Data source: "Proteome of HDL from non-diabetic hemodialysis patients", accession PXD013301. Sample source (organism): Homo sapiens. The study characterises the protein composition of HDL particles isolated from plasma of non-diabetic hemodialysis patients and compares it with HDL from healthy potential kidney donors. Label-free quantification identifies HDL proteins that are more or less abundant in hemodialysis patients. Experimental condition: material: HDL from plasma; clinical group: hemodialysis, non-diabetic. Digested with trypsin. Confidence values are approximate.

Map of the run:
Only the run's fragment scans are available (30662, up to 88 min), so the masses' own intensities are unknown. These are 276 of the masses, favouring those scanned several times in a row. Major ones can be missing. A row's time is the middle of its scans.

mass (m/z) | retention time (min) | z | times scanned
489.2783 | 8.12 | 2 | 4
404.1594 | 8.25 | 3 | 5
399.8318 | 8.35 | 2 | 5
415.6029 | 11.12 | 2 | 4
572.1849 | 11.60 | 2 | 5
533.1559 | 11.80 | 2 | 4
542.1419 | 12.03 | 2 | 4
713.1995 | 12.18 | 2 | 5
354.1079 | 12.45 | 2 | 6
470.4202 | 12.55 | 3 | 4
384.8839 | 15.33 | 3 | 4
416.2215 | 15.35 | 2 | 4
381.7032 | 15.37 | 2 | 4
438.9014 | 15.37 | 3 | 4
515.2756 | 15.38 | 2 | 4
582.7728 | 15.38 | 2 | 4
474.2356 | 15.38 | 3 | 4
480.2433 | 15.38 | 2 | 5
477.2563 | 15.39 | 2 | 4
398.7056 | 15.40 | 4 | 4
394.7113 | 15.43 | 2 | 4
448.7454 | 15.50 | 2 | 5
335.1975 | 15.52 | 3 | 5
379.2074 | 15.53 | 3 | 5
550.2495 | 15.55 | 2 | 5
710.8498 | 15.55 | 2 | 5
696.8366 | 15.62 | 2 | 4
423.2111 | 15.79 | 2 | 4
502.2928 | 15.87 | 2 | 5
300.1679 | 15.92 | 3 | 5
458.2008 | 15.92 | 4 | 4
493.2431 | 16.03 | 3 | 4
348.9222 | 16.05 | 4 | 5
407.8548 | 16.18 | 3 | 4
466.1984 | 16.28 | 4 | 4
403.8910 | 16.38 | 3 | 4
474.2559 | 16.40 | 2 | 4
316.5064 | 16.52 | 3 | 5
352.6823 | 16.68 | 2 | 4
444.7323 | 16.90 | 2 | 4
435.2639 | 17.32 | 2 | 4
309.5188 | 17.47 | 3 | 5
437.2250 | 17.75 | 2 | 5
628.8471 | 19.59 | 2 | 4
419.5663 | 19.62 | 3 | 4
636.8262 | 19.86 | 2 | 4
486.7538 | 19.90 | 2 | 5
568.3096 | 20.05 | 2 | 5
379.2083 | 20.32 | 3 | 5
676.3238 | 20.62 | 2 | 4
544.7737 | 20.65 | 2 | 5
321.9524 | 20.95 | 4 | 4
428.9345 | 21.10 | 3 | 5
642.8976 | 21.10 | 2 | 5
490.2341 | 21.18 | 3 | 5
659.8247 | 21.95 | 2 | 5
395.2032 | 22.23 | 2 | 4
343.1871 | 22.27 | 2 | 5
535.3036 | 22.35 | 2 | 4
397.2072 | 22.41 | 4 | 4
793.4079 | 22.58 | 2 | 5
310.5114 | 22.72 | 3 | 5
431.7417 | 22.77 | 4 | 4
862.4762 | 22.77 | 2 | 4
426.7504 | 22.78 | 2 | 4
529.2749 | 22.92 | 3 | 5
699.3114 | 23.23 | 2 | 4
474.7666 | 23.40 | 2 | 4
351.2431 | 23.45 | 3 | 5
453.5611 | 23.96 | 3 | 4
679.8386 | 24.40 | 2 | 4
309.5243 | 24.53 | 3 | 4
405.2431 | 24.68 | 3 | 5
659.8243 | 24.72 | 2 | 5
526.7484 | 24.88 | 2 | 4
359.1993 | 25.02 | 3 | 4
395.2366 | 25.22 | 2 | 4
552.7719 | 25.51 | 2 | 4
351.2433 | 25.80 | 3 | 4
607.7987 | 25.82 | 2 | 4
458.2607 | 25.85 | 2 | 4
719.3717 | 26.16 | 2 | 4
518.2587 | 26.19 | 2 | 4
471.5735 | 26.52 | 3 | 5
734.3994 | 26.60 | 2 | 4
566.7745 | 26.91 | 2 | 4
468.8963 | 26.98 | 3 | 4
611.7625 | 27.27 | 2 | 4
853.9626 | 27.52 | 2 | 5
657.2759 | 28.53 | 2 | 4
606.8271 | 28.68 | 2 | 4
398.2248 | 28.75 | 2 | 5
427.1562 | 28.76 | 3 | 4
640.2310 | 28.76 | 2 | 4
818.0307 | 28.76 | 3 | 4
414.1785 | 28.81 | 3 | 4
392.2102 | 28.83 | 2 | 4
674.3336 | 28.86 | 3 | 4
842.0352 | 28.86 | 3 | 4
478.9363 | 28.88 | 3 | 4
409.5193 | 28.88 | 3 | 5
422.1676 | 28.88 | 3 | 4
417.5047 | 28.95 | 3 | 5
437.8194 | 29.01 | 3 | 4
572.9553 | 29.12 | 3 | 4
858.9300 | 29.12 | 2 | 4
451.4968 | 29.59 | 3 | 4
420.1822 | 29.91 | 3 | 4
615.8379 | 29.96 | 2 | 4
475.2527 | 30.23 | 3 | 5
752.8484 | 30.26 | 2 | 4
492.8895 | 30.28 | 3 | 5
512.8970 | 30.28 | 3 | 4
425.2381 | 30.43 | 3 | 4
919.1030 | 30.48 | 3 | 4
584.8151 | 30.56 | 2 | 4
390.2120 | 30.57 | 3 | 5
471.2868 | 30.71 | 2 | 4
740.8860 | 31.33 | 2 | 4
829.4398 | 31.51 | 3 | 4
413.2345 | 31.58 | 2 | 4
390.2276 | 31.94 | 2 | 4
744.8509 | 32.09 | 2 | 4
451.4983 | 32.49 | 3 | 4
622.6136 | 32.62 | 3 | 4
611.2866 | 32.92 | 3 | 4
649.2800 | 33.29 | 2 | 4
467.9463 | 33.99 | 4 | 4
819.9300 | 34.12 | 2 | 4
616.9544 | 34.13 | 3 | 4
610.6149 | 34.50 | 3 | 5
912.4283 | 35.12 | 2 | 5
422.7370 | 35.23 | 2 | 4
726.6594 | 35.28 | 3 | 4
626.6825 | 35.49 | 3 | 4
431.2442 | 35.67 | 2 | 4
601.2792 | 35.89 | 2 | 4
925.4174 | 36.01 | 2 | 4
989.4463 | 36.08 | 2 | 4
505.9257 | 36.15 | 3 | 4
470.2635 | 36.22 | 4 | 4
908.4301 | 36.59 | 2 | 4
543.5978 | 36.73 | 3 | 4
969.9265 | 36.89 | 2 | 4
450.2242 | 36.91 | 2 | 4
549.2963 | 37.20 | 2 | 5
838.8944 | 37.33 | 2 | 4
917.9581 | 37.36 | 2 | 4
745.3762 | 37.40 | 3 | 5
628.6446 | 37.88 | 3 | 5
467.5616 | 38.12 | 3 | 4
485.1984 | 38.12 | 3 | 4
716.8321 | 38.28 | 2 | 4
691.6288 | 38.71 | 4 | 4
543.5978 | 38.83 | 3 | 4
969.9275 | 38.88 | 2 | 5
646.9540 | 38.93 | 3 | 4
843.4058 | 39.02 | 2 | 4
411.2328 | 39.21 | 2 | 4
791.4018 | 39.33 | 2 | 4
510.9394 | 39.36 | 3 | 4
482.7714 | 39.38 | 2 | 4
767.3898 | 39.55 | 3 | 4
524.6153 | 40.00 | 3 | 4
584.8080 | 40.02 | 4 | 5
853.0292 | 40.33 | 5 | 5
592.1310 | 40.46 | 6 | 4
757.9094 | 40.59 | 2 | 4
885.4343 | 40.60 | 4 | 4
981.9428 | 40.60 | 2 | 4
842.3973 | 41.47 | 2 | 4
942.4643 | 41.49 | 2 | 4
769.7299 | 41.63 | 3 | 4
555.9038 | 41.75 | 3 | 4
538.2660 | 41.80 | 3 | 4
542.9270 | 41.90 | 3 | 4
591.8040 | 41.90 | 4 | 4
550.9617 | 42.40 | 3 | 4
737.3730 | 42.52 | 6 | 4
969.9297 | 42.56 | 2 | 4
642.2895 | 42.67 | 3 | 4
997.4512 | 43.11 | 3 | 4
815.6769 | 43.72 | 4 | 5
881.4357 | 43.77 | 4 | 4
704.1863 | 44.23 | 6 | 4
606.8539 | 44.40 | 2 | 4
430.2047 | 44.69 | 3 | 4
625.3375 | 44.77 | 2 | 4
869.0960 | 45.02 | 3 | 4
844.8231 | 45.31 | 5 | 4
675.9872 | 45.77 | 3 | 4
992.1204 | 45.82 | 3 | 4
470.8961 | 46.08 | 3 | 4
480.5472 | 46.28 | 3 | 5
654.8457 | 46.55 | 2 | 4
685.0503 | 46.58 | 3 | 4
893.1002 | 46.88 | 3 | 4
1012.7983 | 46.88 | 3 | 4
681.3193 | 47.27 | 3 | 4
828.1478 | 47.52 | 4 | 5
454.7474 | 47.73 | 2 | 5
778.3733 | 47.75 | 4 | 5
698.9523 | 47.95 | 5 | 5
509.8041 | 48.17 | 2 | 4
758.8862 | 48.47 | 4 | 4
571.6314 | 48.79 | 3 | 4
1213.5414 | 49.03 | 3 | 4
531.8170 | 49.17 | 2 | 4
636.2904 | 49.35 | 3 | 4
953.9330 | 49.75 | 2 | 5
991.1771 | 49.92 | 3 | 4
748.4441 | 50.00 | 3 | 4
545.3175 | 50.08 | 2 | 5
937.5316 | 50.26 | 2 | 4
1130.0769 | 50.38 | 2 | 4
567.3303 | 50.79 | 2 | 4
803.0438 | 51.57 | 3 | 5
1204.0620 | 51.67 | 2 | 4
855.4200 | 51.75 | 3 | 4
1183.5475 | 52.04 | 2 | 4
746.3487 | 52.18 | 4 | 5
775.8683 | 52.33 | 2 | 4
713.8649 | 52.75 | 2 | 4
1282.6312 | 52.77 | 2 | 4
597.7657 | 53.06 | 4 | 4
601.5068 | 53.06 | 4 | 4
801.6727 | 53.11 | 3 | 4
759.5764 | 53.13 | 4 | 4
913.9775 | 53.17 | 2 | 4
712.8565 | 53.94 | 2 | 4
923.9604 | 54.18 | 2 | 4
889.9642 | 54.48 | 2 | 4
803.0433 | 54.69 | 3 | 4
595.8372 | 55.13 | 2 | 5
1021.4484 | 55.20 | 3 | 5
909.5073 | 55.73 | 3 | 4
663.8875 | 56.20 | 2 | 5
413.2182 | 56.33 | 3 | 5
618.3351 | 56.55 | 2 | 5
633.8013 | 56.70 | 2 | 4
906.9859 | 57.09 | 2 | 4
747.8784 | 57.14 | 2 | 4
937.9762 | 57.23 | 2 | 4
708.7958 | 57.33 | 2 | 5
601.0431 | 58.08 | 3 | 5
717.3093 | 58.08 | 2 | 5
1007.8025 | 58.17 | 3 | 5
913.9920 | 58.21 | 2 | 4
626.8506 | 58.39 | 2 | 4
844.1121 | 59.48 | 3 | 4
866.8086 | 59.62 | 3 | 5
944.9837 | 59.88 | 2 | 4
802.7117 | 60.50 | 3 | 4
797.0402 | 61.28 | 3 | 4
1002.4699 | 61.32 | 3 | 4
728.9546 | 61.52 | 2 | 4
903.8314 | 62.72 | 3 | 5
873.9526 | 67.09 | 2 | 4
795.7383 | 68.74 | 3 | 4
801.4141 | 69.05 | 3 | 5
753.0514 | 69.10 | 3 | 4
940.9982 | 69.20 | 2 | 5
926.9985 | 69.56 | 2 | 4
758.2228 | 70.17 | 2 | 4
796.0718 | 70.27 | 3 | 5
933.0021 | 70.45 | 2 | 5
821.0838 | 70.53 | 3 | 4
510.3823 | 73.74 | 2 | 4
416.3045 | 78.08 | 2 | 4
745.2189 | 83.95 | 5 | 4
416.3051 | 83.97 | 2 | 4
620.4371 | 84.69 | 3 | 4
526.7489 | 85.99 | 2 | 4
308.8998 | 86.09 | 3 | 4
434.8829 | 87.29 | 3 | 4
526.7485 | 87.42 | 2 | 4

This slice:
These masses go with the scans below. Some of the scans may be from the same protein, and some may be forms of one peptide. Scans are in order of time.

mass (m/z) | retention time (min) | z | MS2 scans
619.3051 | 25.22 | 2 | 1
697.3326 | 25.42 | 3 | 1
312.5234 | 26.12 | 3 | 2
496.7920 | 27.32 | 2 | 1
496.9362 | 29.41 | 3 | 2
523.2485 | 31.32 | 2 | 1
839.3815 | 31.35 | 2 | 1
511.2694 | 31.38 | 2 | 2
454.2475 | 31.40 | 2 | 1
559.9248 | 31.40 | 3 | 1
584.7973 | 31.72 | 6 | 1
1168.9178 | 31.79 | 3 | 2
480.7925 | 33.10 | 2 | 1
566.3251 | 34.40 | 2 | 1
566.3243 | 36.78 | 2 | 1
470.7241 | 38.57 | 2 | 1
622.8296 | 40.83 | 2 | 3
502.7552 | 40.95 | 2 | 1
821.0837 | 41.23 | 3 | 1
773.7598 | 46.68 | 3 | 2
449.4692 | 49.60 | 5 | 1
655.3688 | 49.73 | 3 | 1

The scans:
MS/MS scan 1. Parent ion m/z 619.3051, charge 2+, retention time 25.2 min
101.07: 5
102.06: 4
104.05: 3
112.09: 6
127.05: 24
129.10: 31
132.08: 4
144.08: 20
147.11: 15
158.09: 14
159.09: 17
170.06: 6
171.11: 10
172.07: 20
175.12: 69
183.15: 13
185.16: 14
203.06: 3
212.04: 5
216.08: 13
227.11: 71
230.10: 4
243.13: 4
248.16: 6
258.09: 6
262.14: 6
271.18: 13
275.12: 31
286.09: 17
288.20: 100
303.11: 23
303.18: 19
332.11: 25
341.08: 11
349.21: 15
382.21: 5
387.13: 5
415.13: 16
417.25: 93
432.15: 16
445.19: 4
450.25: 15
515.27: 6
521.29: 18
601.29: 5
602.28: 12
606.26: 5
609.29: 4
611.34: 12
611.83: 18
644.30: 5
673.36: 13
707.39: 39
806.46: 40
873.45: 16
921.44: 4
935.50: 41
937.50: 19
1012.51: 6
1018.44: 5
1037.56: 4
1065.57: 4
What each peak is: {"y1": 147.11, "y2": 248.16, "y3": 349.21, "y4": 450.25, "y5": 521.29, "y7": 707.39, "y8": 806.46, "y9": 935.50, "b1": 172.07, "b2": 303.11, "b3": 432.15, "y1-H2O": 129.10, "b2-NH3": 286.09, "b3-NH3": 415.13, "a1": 144.08, "a2": 275.12, "E immonium": 102.06, "M immonium": 104.05}
Best match: [Carbamidomethyl]-NMEVSVATTTK
How sure: possible, 50%
Alternative assignments: NM[Carbamidomethyl]EVSVATTTK [unlikely, 20%]
The peaks do not settle the modification site.

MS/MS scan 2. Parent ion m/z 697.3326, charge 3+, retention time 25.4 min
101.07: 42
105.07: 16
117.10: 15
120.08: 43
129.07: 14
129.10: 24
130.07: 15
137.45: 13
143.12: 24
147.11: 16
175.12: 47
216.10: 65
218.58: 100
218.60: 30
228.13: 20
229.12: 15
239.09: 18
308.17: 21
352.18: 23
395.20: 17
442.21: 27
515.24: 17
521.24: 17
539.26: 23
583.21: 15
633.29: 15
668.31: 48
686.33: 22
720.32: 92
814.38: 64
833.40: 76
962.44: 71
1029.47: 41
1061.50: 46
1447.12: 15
What each peak is: {"y1": 147.11, "y5": 633.29, "y6": 720.32, "y7": 833.40, "y8": 962.44, "y9": 1061.50, "b2": 308.17, "b3": 395.20, "b5": 539.26, "b6": 686.33, "b7": 814.38, "b9": 1029.47, "b9 2+": 515.24, "y1-H2O": 129.10, "b5-H2O": 521.24, "b6-H2O": 668.31, "b8-H2O 2+": 442.21, "a1": 143.12, "internal-QS": 216.10, "internal-QV": 228.13, "internal-VE": 229.12, "Q immonium": 101.07, "F immonium": 120.08}
Best match: [Carbamidomethyl]-IHSGSFQSQVELSNDQEK
How sure: possible, 55%
Alternative assignments: IH[Carbamidomethyl]SGSFQSQVELSNDQEK [unlikely, 20%]
The peaks do not settle the modification site.

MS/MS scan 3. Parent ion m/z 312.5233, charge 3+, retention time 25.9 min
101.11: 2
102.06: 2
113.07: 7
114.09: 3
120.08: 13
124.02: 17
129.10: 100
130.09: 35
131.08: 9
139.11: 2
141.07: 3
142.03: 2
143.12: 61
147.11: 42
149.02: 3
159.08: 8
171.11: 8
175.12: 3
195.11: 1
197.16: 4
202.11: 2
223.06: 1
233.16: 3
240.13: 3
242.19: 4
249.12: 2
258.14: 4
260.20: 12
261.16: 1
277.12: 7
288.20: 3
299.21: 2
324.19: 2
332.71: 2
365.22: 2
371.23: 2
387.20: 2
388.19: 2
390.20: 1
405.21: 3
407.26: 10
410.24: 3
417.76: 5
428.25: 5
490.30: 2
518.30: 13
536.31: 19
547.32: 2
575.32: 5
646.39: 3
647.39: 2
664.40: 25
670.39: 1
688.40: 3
What each peak is: {"y1": 147.11, "y2": 260.20, "y3": 407.26, "y4": 536.31, "y5": 664.40, "y5 2+": 332.71, "y7 2+": 417.76, "b2": 159.08, "y1-H2O": 129.10, "y1-NH3": 130.09, "y2-H2O": 242.19, "y4-H2O": 518.30, "y5-H2O": 646.39, "y5-NH3 2+": 324.19, "b2-H2O": 141.07, "a2": 131.08, "internal-GL-CO": 143.12, "internal-GL": 171.11, "internal-FL-CO": 233.16, "internal-KE-H2O": 240.13, "internal-EF-CO": 249.12, "internal-KE": 258.14, "internal-FL": 261.16, "internal-EF": 277.12, "internal-GLK": 299.21, "internal-LKE": 371.23, "internal-KEF-H2O": 387.20, "internal-EFL": 390.20, "internal-KEF": 405.21, "internal-GLKE": 428.25, "K immonium": 101.11, "E immonium": 102.06, "F immonium": 120.08}
Best match: TGLKEFLK
How sure: confident, 99%

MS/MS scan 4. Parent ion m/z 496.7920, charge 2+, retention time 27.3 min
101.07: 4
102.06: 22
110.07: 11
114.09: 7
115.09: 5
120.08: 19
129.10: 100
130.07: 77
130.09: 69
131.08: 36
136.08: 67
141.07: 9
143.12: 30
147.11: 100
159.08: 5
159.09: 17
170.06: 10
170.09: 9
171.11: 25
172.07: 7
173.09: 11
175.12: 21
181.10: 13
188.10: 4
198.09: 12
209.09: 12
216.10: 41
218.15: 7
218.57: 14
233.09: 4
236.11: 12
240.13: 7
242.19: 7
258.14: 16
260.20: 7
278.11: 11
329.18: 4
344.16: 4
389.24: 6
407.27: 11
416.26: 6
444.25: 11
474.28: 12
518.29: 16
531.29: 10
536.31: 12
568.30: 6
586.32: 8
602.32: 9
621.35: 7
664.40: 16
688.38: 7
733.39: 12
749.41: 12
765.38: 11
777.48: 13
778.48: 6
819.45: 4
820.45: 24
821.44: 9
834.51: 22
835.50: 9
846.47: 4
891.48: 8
Relative to scan 3, this peptide measures about 57.02 Da heavier. Shared peaks include that scan's y1, y2, y3, y4 and y5. Moved by the same mass: scan 3's b2 to 216.10.
What each peak is: {"y1": 147.11, "y2": 260.20, "y3": 407.27, "y4": 536.31, "y5": 664.40, "y6": 777.48, "y7": 834.51, "b1": 159.08, "b2": 216.10, "b3": 329.18, "b5": 586.32, "b6": 733.39, "b7": 846.47, "y1-H2O": 129.10, "y1-NH3": 130.09, "y2-H2O": 242.19, "y4-H2O": 518.29, "b2-H2O": 198.09, "b5-H2O": 568.30, "a1": 131.08, "a2": 188.10, "E immonium": 102.06, "F immonium": 120.08}
Best match: [Carbamidomethyl]-TGLKEFLK
How sure: probable, 85%

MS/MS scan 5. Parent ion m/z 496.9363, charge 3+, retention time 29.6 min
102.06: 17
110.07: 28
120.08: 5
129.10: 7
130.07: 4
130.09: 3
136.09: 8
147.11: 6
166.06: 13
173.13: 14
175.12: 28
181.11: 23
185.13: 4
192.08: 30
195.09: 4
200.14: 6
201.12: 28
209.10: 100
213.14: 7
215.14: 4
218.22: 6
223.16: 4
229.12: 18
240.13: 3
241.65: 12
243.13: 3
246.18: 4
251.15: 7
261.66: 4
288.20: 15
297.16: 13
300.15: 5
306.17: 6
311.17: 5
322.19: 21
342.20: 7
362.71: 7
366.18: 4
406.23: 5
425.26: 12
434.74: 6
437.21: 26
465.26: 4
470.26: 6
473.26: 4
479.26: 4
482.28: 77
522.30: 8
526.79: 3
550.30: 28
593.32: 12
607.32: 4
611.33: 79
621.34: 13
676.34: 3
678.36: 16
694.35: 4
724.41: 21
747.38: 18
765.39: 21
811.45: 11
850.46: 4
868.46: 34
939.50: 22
What each peak is: {"y1": 175.12, "y2": 288.20, "y3": 425.26, "y3 2+": 213.14, "y4": 482.28, "y4 2+": 241.65, "y5": 611.33, "y5 2+": 306.17, "y6": 724.41, "y6 2+": 362.71, "y7": 811.45, "y7 2+": 406.23, "y8": 868.46, "y8 2+": 434.74, "y9": 939.50, "y9 2+": 470.26, "y10 2+": 526.79, "y13 3+": 473.26, "b2": 209.10, "b3": 322.19, "b4": 437.21, "b5": 550.30, "b6": 621.34, "b6 2+": 311.17, "b7": 678.36, "b8": 765.39, "y4-NH3": 465.26, "y5-H2O": 593.32, "y5-H2O 2+": 297.16, "b8-H2O": 747.38, "a2": 181.11, "a5": 522.30, "internal-SL-CO": 173.13, "internal-IA": 185.13, "internal-GH": 195.09, "internal-SL": 201.12, "internal-LE-CO": 215.14, "internal-HL-CO": 223.16, "internal-LD": 229.12, "internal-LE": 243.13, "internal-HL": 251.15, "internal-DIA": 300.15, "internal-LDI": 342.20, "internal-HLD": 366.18, "internal-HLDI": 479.26, "E immonium": 102.06, "H immonium": 110.07}
Best match: AHLDIAGSLEGHLR
How sure: confident, 99%

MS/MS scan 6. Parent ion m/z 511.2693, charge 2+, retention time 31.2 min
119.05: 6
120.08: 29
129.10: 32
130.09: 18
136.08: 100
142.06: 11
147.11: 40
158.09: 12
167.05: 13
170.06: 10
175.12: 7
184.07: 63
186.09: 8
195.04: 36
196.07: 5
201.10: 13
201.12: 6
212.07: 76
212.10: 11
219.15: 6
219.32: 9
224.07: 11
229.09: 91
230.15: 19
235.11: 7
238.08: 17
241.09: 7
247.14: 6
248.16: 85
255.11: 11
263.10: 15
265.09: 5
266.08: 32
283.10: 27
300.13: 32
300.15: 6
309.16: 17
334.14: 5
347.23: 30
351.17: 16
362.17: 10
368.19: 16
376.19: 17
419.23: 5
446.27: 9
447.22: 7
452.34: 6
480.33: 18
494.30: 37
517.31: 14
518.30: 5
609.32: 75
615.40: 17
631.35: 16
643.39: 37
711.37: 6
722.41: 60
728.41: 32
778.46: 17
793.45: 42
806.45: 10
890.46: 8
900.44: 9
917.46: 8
What each peak is: {"y1": 147.11, "y2": 248.16, "y3": 347.23, "y4": 494.30, "y5": 609.32, "y6": 722.41, "y7": 793.45, "b2": 229.09, "y1-H2O": 129.10, "y1-NH3": 130.09, "y2-H2O": 230.15, "y8-NH3": 890.46, "b2-NH3": 212.07, "b3-NH3": 283.10, "a2": 201.10, "internal-NA-CO": 158.09, "internal-NA": 186.09, "internal-VT": 201.12, "internal-FV-CO": 219.15, "internal-DF-CO": 235.11, "internal-FV": 247.14, "internal-DF": 263.10, "internal-ALD": 300.15, "internal-DFV": 362.17, "internal-LDF": 376.19, "internal-ALDF": 447.22, "F immonium": 120.08}
Best match: NNALDFVTK
How sure: confident, 99%
Another precursor seems to contribute: RIPLYYPNAGLTR, 3+, precursor 511.95. Ions: y1 175.12, y4 446.27, b4 480.33, y5 517.31, y6 631.35, b5 643.39, y7 728.41, b6 806.45

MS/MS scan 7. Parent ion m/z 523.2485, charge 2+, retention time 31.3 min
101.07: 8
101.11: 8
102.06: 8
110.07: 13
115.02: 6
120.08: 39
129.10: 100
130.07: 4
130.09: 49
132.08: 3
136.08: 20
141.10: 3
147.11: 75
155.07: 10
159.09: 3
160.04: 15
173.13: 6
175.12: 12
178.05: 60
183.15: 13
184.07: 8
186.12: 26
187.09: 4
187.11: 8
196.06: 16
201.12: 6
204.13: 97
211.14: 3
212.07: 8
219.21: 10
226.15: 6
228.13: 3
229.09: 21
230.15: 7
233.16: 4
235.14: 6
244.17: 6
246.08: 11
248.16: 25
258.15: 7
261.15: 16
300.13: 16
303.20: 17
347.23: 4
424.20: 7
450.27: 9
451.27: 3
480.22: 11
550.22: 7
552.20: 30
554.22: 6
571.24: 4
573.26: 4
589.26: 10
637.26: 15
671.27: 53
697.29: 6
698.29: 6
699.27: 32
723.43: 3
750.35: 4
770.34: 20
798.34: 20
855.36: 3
Against scan 6, the neutral mass is about 23.96 Da heavier. The peaks in common include that scan's b2, y1, y2 and y3.
What each peak is: {"y1": 147.11, "y2": 248.16, "y3": 347.23, "b2": 229.09, "b3": 300.13, "b5": 552.20, "b6": 699.27, "b7": 798.34, "y1-H2O": 129.10, "y1-NH3": 130.09, "y2-H2O": 230.15, "b2-NH3": 212.07, "a6": 671.27, "a7": 770.34, "K immonium": 101.11, "F immonium": 120.08}
Best match: NNALDFVTK, carrying an aluminium ion in place of three protons (+23.958 Da) at an undetermined site
How sure: probable, 90%

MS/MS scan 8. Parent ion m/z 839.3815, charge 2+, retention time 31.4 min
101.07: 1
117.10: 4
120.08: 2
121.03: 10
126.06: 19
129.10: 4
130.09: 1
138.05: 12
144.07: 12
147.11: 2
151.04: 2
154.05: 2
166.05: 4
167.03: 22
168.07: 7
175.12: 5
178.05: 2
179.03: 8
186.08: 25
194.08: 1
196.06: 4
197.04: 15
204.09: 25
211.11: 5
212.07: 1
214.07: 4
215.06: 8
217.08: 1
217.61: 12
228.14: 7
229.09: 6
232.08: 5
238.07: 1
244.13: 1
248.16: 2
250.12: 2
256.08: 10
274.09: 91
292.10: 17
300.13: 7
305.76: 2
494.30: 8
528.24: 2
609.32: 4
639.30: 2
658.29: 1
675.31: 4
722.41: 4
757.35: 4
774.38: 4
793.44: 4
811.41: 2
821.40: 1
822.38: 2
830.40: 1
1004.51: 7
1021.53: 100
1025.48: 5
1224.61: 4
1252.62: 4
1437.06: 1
What each peak is: {"y1": 147.11, "y2": 248.16, "y4": 494.30, "y5": 609.32, "y6": 722.41, "y7": 793.44, "b2": 229.09, "b3": 300.13, "b5": 528.24, "b6": 675.31, "b7": 774.38, "y1-H2O": 129.10, "y1-NH3": 130.09, "b2-NH3": 212.07, "b6-NH3": 658.29, "b7-NH3": 757.35, "HexNAc fragment oxonium": 138.05, "HexNAc fragment oxonium": 144.07, "HexNAc-2H2O oxonium": 168.07, "HexNAc-H2O oxonium": 186.08, "HexNAc oxonium": 204.09, "NeuAc-H2O oxonium": 274.09, "NeuAc oxonium": 292.10, "Y0": 1021.53, "Y1": 1224.61, "F immonium": 120.08}
Best match: NNALDFVT[Glycan:O-HexNAc1Hex1NeuAc1]K
How sure: probable, 90%

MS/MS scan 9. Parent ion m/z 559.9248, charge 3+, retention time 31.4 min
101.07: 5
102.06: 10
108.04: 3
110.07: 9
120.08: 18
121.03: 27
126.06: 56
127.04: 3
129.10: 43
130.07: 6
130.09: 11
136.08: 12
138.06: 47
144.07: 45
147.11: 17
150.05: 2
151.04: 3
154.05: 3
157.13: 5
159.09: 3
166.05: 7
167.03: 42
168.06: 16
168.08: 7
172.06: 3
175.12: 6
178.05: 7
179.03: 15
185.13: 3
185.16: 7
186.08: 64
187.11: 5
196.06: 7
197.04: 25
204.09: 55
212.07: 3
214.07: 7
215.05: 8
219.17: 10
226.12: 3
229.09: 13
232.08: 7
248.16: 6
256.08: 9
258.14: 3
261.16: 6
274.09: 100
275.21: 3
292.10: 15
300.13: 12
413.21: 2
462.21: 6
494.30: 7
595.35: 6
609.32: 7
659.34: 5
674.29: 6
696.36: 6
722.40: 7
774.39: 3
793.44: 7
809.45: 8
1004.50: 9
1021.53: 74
What each peak is: {"y1": 147.11, "y2": 248.16, "y4": 494.30, "y5": 609.32, "y6": 722.40, "y7": 793.44, "b2": 229.09, "b3": 300.13, "b4": 413.21, "b7": 774.39, "y1-H2O": 129.10, "y1-NH3": 130.09, "b2-NH3": 212.07, "HexNAc fragment oxonium": 138.06, "HexNAc fragment oxonium": 144.07, "HexNAc-2H2O oxonium": 168.06, "HexNAc-H2O oxonium": 186.08, "HexNAc oxonium": 204.09, "NeuAc-H2O oxonium": 274.09, "NeuAc oxonium": 292.10, "Y0": 1021.53, "internal-AL-CO": 157.13, "internal-AL": 185.13, "F immonium": 120.08}
Best match: NNALDFVT[Glycan:O-HexNAc1Hex1NeuAc1]K
How sure: probable, 90%

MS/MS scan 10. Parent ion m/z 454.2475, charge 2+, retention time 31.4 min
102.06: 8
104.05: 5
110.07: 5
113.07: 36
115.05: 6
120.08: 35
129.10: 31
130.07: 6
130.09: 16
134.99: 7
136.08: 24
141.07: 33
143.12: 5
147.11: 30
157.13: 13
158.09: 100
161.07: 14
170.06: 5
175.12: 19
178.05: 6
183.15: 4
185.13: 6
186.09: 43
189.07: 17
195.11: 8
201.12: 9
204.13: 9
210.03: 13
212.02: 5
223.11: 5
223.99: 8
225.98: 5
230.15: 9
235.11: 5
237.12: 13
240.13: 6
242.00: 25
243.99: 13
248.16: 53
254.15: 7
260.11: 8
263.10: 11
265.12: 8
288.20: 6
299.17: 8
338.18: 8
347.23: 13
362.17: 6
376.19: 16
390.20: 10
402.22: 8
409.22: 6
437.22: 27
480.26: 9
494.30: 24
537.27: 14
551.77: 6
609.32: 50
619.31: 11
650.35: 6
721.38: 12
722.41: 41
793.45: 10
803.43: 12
Relative to scan 6, this peptide measures about 114.04 Da lighter. Recurring here: that scan's y1, y2, y3, y4, y5, y6 and y7.
What each peak is: {"y1": 147.11, "y2": 248.16, "y3": 347.23, "y4": 494.30, "y5": 609.32, "y6": 722.41, "y7": 793.45, "b2": 186.09, "b3": 299.17, "y1-H2O": 129.10, "y1-NH3": 130.09, "y2-H2O": 230.15, "a2": 158.09, "internal-AL-CO": 157.13, "internal-AL": 185.13, "internal-VT": 201.12, "internal-DF-CO": 235.11, "internal-DF": 263.10, "internal-DFV": 362.17, "internal-LDF": 376.19, "F immonium": 120.08}
Best match: NALDFVTK
How sure: confident, 99%

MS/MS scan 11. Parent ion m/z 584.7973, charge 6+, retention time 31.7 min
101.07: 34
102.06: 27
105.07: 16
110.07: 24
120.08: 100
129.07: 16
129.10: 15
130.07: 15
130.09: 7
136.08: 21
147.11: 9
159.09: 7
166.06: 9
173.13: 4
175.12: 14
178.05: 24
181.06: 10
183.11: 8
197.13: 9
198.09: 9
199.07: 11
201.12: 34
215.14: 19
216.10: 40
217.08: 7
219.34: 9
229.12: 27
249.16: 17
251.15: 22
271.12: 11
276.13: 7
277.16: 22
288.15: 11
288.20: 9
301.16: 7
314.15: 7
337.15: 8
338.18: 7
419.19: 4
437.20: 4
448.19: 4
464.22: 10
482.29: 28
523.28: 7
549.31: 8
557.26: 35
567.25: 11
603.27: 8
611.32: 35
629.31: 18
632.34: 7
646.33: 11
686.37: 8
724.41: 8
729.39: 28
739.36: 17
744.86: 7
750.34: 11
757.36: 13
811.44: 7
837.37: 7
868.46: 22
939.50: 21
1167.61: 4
What each peak is: {"y1": 175.12, "y2": 288.20, "y5": 611.32, "y6": 724.41, "y7": 811.44, "y8": 868.46, "y9": 939.50, "y11": 1167.61, "b2": 251.15, "b3": 338.18, "b6": 629.31, "b7": 757.36, "y12-NH3 2+": 632.34, "b5-H2O": 464.22, "b7-H2O": 739.36, "internal-AGS-H2O": 198.09, "internal-AGS": 216.10, "Q immonium": 101.07, "E immonium": 102.06, "H immonium": 110.07, "F immonium": 120.08}
Best match: IHSGSFQSQVELSNDQEKAHLDIAGSLEGHLR via the M+1 peak
How sure: probable, 85%

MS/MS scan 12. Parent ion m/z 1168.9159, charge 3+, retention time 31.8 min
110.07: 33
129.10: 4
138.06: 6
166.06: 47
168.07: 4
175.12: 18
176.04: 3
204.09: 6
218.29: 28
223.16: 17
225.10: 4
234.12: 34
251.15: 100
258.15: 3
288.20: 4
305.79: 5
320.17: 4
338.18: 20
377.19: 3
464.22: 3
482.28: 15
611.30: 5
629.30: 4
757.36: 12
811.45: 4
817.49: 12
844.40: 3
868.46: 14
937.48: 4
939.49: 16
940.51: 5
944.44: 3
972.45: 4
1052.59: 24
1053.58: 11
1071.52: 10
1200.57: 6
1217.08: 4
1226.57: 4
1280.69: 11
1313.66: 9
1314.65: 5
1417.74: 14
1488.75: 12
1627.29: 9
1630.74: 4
What each peak is: {"y1": 175.12, "y2": 288.20, "y4": 482.28, "y7": 811.45, "y8": 868.46, "y9": 939.49, "y10": 1052.59, "y12": 1280.69, "y13": 1417.74, "y17 2+": 937.48, "y22 2+": 1217.08, "y30 2+": 1627.29, "b2": 251.15, "b3": 338.18, "b6": 629.30, "b7": 757.36, "b8": 844.40, "b9": 972.45, "b10": 1071.52, "b11": 1200.57, "b12": 1313.66, "b15": 1630.74, "b17 2+": 944.44, "b22 2+": 1226.57, "b3-H2O": 320.17, "b4-H2O": 377.19, "b5-H2O": 464.22, "b6-H2O": 611.30, "a2": 223.16, "internal-HS": 225.10, "internal-EK": 258.15, "H immonium": 110.07}
Best match: IHSGSFQSQVELSN[Deamidated]DQEKAHLDIAGSLEGHLR via the M+1 peak
How sure: likely, 80%
Alternative assignments: IHSGSFQSQVELSNDQEKAHLDIAGSLEGHLR via the M+2 peak [unlikely, 5%]
The extra dalton could be deamidation or an isotope peak.

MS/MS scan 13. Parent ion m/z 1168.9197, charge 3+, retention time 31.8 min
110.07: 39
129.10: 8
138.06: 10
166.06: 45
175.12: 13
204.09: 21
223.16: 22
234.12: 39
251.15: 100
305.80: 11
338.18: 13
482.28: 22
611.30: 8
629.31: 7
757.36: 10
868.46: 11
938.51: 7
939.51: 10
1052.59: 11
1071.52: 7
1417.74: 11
What each peak is: {"y1": 175.12, "y4": 482.28, "y8": 868.46, "y9": 939.51, "y10": 1052.59, "b2": 251.15, "b3": 338.18, "b6": 629.31, "b7": 757.36, "b10": 1071.52, "a2": 223.16, "H immonium": 110.07}
Best match: IHSGSFQSQVELSNDQEKAHLDIAGSLEGHLR via the M+2 peak
How sure: probable, 90%

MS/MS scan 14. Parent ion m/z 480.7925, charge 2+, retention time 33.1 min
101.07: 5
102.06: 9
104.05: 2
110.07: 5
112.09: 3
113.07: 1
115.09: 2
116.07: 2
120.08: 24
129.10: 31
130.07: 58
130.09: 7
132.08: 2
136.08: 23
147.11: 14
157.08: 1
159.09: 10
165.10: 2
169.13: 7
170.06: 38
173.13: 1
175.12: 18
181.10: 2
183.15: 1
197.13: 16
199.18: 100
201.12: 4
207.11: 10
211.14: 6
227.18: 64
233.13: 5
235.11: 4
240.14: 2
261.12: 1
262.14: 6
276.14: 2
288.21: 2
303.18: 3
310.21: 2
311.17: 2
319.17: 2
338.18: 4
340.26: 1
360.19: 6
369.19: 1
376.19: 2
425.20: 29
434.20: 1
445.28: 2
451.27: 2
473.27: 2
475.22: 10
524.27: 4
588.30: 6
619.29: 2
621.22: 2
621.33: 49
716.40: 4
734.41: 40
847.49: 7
What each peak is: {"y1": 147.11, "y2": 262.14, "y3": 425.20, "y4": 524.27, "y5": 621.33, "y5 2+": 311.17, "y6": 734.41, "y7": 847.49, "b2": 227.18, "b3": 340.26, "y1-H2O": 129.10, "y1-NH3": 130.09, "y6-H2O": 716.40, "a2": 199.18, "internal-PV-CO": 169.13, "internal-LP-CO": 183.15, "internal-PV": 197.13, "internal-LP": 211.14, "internal-LPV": 310.21, "internal-PVY": 360.19, "internal-LPVY": 473.27, "internal-PVYD": 475.22, "Y immonium": 136.08}
Best match: IILPVYDK
How sure: confident, 99%

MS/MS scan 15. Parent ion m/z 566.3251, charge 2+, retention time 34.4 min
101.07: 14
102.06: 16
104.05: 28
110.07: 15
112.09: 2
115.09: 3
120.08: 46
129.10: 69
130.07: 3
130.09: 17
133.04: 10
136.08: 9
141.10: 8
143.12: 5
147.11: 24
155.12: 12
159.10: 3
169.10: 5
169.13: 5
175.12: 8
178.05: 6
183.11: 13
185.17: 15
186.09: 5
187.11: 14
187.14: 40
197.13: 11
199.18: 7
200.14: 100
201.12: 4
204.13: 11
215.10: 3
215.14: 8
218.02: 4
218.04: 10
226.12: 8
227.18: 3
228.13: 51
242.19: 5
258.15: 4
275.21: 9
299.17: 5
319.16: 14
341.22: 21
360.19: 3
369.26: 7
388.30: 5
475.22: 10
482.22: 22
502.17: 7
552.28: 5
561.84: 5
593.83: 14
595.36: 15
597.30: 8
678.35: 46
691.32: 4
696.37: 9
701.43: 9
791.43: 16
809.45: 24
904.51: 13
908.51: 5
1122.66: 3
What each peak is: {"y1": 147.11, "y2": 319.16, "y3": 482.22, "y5": 678.35, "y6": 791.43, "y7": 904.51, "b2": 228.13, "b3": 341.22, "y1-H2O": 129.10, "y1-NH3": 130.09, "a2": 200.14, "internal-PVY": 360.19, "Y immonium": 136.08}
Best match: NIILPVYD[Carbamidomethyl]K
How sure: likely, 75%

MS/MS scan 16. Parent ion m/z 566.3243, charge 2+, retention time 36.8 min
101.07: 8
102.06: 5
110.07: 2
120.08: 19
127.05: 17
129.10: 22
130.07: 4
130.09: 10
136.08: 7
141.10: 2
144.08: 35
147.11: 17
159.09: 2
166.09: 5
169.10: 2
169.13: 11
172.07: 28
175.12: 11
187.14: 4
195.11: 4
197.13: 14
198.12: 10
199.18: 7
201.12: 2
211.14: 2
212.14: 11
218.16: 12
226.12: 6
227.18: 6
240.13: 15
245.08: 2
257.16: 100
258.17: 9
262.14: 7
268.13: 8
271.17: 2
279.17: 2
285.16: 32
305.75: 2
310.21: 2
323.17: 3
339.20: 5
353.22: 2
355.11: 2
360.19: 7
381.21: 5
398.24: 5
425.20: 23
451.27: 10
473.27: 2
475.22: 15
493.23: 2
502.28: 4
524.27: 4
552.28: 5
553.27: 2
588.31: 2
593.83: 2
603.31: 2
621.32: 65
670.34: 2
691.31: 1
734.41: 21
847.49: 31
Compared with scan 14, the neutral mass is about 171.06 Da heavier. The peaks in common include scan 14's y1, y2, y3, y4, y5, y6 and y7. Moved by the same mass: scan 14's b2 to 398.24 (b3 here).
What each peak is: {"y1": 147.11, "y2": 262.14, "y3": 425.20, "y4": 524.27, "y5": 621.32, "y6": 734.41, "y7": 847.49, "b1": 172.07, "b2": 285.16, "b3": 398.24, "y1-H2O": 129.10, "y1-NH3": 130.09, "b2-NH3": 268.13, "b3-NH3": 381.21, "a1": 144.08, "a2": 257.16, "internal-PV-CO": 169.13, "internal-PV": 197.13, "internal-II-CO": 199.18, "internal-LP": 211.14, "internal-II": 227.18, "internal-LPV": 310.21, "internal-PVY": 360.19, "internal-LPVY": 473.27, "internal-PVYD": 475.22, "Y immonium": 136.08}
Best match: [Carbamidomethyl]-NIILPVYDK
How sure: probable, 85%

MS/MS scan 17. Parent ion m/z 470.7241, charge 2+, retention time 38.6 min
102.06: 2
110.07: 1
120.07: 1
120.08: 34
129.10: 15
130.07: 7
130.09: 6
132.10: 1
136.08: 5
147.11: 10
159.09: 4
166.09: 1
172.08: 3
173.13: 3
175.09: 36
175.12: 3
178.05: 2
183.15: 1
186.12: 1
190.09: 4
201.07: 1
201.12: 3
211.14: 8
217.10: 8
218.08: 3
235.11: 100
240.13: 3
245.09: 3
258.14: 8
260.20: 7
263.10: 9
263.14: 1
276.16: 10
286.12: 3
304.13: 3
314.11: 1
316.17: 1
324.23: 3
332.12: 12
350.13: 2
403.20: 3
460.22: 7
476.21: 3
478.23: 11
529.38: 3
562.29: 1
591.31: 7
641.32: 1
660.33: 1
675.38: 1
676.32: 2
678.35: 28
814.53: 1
What each peak is: {"y1": 147.11, "y2": 276.16, "y3": 478.23, "y4": 591.31, "y5": 678.35, "b2": 263.10, "b3": 350.13, "y1-H2O": 129.10, "y1-NH3": 130.09, "y2-H2O": 258.14, "y3-H2O": 460.22, "y5-H2O": 660.33, "b2-H2O": 245.09, "b3-H2O": 332.12, "a2": 235.11, "internal-SL-CO": 173.13, "internal-SL": 201.12, "internal-LW[Oxidation]": 316.17, "internal-SLW[Oxidation]": 403.20, "E immonium": 102.06, "F immonium": 120.08, "W immonium": 159.09}
Best match: DFSLW[Oxidation]EK
How sure: probable, 90%

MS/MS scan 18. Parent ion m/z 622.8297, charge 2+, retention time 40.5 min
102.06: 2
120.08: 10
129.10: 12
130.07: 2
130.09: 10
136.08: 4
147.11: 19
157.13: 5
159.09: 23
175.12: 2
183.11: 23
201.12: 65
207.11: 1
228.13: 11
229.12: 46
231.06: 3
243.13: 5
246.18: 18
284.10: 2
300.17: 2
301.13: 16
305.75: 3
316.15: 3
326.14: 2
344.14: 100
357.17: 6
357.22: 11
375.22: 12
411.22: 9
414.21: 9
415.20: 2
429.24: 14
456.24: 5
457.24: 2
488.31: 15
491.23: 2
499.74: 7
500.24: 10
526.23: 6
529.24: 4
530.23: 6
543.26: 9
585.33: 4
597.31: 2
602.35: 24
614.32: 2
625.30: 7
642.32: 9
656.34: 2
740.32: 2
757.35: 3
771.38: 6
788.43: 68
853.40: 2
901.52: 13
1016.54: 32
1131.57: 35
What each peak is: {"y1": 147.11, "y2": 246.18, "y3": 375.22, "y4": 488.31, "y5": 602.35, "y6": 788.43, "y7": 901.52, "y8": 1016.54, "y9": 1131.57, "b2": 229.12, "b3": 344.14, "b6": 757.35, "y1-H2O": 129.10, "y1-NH3": 130.09, "y3-H2O": 357.22, "b3-H2O": 326.14, "b5-H2O": 625.30, "b7-NH3": 853.40, "a2": 201.12, "a3": 316.15, "internal-NL": 228.13, "internal-DD": 231.06, "internal-LE": 243.13, "internal-IW": 300.17, "internal-WN": 301.13, "internal-IWN": 414.21, "internal-DIW": 415.20, "internal-NLEV": 456.24, "internal-DIWN": 529.24, "internal-WNLE": 543.26, "E immonium": 102.06, "W immonium": 159.09}
Best match: IDDIWNLEVK
How sure: confident, 99%

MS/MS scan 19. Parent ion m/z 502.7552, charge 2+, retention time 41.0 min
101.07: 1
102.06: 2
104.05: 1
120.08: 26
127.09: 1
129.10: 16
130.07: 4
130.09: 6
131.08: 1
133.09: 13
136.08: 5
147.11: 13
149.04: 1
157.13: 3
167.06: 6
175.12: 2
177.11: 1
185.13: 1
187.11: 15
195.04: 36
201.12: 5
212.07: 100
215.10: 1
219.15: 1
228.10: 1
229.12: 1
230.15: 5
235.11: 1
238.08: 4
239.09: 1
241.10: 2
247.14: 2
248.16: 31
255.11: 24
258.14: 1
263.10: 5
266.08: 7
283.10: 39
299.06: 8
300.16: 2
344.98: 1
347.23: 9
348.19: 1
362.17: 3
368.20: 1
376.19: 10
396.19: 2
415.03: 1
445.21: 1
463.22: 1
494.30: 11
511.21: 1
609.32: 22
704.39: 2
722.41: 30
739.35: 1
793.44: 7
What each peak is: {"y1": 147.11, "y2": 248.16, "y3": 347.23, "y4": 494.30, "y5": 609.32, "y6": 722.41, "y7": 793.44, "b2": 212.07, "b3": 283.10, "b4": 396.19, "b5": 511.21, "y1-H2O": 129.10, "y1-NH3": 130.09, "y2-H2O": 230.15, "y6-H2O": 704.39, "b2-NH3": 195.04, "b3-NH3": 266.08, "a3": 255.11, "internal-AL-CO": 157.13, "internal-AL": 185.13, "internal-VT": 201.12, "internal-FV-CO": 219.15, "internal-LD": 229.12, "internal-DF-CO": 235.11, "internal-FV": 247.14, "internal-DF": 263.10, "internal-ALD": 300.16, "internal-FVT": 348.19, "internal-DFV": 362.17, "internal-LDF": 376.19, "internal-DFVT": 463.22, "F immonium": 120.08}
Best match: N[Ammonia-loss]NALDFVTK
How sure: unlikely, 35%
Alternative assignments: NN[Ammonia-loss]ALDFVTK [unlikely, 35%]
The peaks do not settle the modification site.

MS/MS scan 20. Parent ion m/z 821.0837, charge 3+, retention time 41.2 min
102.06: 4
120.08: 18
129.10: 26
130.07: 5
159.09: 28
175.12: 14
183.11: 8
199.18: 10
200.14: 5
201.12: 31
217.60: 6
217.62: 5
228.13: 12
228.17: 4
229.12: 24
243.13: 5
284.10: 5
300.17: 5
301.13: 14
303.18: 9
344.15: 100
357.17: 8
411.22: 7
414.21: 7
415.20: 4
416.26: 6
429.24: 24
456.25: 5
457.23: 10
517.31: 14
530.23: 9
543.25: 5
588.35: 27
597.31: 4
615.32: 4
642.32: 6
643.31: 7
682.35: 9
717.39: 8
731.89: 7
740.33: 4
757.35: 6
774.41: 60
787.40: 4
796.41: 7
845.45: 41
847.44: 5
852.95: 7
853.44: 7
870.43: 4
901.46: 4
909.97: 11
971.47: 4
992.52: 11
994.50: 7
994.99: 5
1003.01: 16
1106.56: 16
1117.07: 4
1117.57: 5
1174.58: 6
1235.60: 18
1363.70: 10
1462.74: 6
Against scan 18, the neutral mass is about 1216.58 Da heavier. The peaks in common include that scan's b2, b3 and b6. Moved by the same mass: that scan's y1 to 1363.70 (y12 here).
What each peak is: {"y1": 175.12, "y2": 303.18, "y3": 416.26, "y4": 517.31, "y5": 588.35, "y6": 717.39, "y7": 774.41, "y8": 845.45, "y9": 992.52, "y10": 1106.56, "y11": 1235.60, "y12": 1363.70, "y12 2+": 682.35, "y13 2+": 731.89, "y14 2+": 796.41, "y15 2+": 852.95, "y16 2+": 909.97, "y17 2+": 1003.01, "y19 2+": 1117.07, "y20 2+": 1174.58, "b2": 229.12, "b3": 344.15, "b4": 457.23, "b5": 643.31, "b6": 757.35, "b7": 870.43, "y14-H2O 2+": 787.40, "y16-NH3 2+": 901.46, "y17-NH3 2+": 994.50, "b6-NH3": 740.33, "a2": 201.12, "a4": 429.24, "a5": 615.32, "internal-NL-CO": 200.14, "internal-NL": 228.13, "internal-VK": 228.17, "internal-LE": 243.13, "internal-IW": 300.17, "internal-WN": 301.13, "internal-NLE": 357.17, "internal-IWN": 414.21, "internal-NLEV": 456.25, "internal-DDIW": 530.23, "internal-WNLE": 543.25, "E immonium": 102.06, "F immonium": 120.08, "W immonium": 159.09, "y19 2+ M+1": 1117.57}
Best match: IDDIWNLEVKENFAGEATLQR
How sure: confident, 99%

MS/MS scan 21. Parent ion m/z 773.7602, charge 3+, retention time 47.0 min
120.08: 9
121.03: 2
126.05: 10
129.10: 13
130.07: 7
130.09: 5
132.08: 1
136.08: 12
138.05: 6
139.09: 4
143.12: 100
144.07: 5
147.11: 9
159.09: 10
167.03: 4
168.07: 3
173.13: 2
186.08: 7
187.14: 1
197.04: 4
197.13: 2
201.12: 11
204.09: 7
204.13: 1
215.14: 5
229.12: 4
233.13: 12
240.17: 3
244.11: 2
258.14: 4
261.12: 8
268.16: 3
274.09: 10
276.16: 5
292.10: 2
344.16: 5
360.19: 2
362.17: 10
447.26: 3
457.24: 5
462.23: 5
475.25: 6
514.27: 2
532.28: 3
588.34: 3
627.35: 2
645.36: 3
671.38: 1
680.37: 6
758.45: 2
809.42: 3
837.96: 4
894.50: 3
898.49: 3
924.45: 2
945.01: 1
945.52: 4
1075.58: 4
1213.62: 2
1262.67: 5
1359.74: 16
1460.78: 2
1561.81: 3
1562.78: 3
What each peak is: {"y1": 147.11, "y2": 276.16, "y3": 462.23, "y6": 809.42, "y7": 924.45, "y10": 1262.67, "y11": 1359.74, "y11 2+": 680.37, "y12": 1460.78, "y13": 1561.81, "y14 2+": 837.96, "y15 2+": 894.50, "y16 2+": 945.01, "b2": 268.16, "b4": 532.28, "b5": 645.36, "b6": 758.45, "y1-H2O": 129.10, "y1-NH3": 130.09, "y2-H2O": 258.14, "y11-H2O 2+": 671.38, "b4-H2O": 514.27, "b5-H2O": 627.35, "a1": 143.12, "a2": 240.17, "internal-SL-CO": 173.13, "internal-TI-CO": 187.14, "internal-TI-H2O": 197.13, "internal-SL": 201.12, "internal-TI": 215.14, "internal-PY-CO": 233.13, "internal-PY": 261.12, "internal-PYT-H2O": 344.16, "internal-PYT": 362.17, "internal-PYTI": 475.25, "internal-PYTII": 588.34, "F immonium": 120.08, "Y immonium": 136.08, "W immonium": 159.09}
Best match: [Carbamidomethyl]-LPYTIITTPPLKDFSLWEK
How sure: likely, 75%

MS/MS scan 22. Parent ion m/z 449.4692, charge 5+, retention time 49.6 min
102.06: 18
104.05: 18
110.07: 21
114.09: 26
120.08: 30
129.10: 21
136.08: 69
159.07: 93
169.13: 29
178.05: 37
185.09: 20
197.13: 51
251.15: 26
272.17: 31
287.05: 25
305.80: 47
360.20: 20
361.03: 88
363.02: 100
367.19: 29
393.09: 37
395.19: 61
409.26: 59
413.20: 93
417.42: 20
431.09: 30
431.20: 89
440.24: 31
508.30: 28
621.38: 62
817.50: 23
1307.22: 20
What each peak is: {"y2": 272.17, "y4": 508.30, "y5": 621.38, "y7": 817.50, "y7 2+": 409.26, "b2": 197.13, "a2": 169.13, "E immonium": 102.06, "H immonium": 110.07, "Y immonium": 136.08}
Best match: VPSYTLILPSLELPVLHVPR
How sure: probable, 90%

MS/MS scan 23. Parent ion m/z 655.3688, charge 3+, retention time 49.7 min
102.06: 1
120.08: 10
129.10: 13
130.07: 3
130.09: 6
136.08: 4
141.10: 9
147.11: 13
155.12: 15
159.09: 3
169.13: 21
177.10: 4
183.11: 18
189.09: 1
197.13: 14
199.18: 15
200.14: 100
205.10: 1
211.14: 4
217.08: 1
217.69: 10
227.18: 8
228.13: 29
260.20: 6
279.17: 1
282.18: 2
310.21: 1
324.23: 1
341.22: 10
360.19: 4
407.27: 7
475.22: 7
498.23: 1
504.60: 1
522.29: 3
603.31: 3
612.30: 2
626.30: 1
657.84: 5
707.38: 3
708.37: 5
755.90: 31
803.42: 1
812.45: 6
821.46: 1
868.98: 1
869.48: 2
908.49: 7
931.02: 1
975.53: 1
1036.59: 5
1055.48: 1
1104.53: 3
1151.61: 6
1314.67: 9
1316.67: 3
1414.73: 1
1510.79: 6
What each peak is: {"y1": 147.11, "y2": 260.20, "y3": 407.27, "y4": 522.29, "y5": 708.37, "y6": 821.46, "y7": 908.49, "y8": 1036.59, "y9": 1151.61, "y10": 1314.67, "y10 2+": 657.84, "y11 2+": 707.38, "y12": 1510.79, "y12 2+": 755.90, "y13 2+": 812.45, "y14 2+": 868.98, "b2": 228.13, "b3": 341.22, "y1-H2O": 129.10, "y1-NH3": 130.09, "a2": 200.14, "internal-PV-CO": 169.13, "internal-PV": 197.13, "internal-II-CO": 199.18, "internal-LP": 211.14, "internal-II": 227.18, "internal-LPV": 310.21, "internal-PVY": 360.19, "internal-PVYD": 475.22, "internal-PVYDK": 603.31, "F immonium": 120.08, "Y immonium": 136.08, "W immonium": 159.09, "y14 2+ M+1": 869.48}
Best match: NIILPVYDKSLWDFLK
How sure: confident, 99%

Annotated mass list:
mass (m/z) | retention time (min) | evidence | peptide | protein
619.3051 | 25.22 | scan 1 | [Carbamidomethyl]-NMEVSVATTTK (uncertain) | APOB, if the peptide is right
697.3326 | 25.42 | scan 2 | [Carbamidomethyl]-IHSGSFQSQVELSNDQEK (uncertain) | APOB, if the peptide is right
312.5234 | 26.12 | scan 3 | TGLKEFLK | APOB
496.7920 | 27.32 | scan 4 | [Carbamidomethyl]-TGLKEFLK | APOB
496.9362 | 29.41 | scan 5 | AHLDIAGSLEGHLR | APOB
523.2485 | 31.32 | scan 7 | NNALDFVTK and an aluminium ion in place of three protons (+23.958 Da), position not fixed by the fragments | APOB
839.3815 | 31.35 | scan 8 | NNALDFVT[Glycan:O-HexNAc1Hex1NeuAc1]K | APOB
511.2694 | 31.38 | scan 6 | NNALDFVTK | APOB
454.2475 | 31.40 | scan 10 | NALDFVTK | APOB
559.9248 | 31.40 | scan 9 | NNALDFVT[Glycan:O-HexNAc1Hex1NeuAc1]K | APOB
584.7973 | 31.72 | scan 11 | IHSGSFQSQVELSNDQEKAHLDIAGSLEGHLR via the M+1 peak | APOB
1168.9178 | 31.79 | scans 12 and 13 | IHSGSFQSQVELSNDQEKAHLDIAGSLEGHLR via the M+2 peak | APOB
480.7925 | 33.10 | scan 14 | IILPVYDK | APOB
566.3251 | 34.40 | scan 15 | NIILPVYD[Carbamidomethyl]K (uncertain) | APOB, if the peptide is right
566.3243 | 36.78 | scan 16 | [Carbamidomethyl]-NIILPVYDK | APOB
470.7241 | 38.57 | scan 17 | DFSLW[Oxidation]EK | APOB
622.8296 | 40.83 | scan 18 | IDDIWNLEVK | APOB
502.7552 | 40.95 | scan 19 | N[Ammonia-loss]NALDFVTK (only a guess) | APOB, if the peptide is right
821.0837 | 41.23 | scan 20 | IDDIWNLEVKENFAGEATLQR | APOB
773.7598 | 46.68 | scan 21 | [Carbamidomethyl]-LPYTIITTPPLKDFSLWEK (uncertain) | APOB, if the peptide is right
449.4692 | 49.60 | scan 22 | VPSYTLILPSLELPVLHVPR | APOB
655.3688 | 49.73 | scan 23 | NIILPVYDKSLWDFLK | APOB

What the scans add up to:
- Scans 3, 4, 5, 6, 7, 8, 9, 10, 11, 12, 13, 14, 16, 17, 18, 20, 22 and 23: 12 peptides of Apolipoprotein B-100 (APOB, P04114). These scans cover residues 3149-3163, 3213-3221, 3292-3311, 3538-3558, 3639-3670 and 3674-3689 of its 4563 residues. Scans 1, 2, 15, 19 and 21 may belong here too.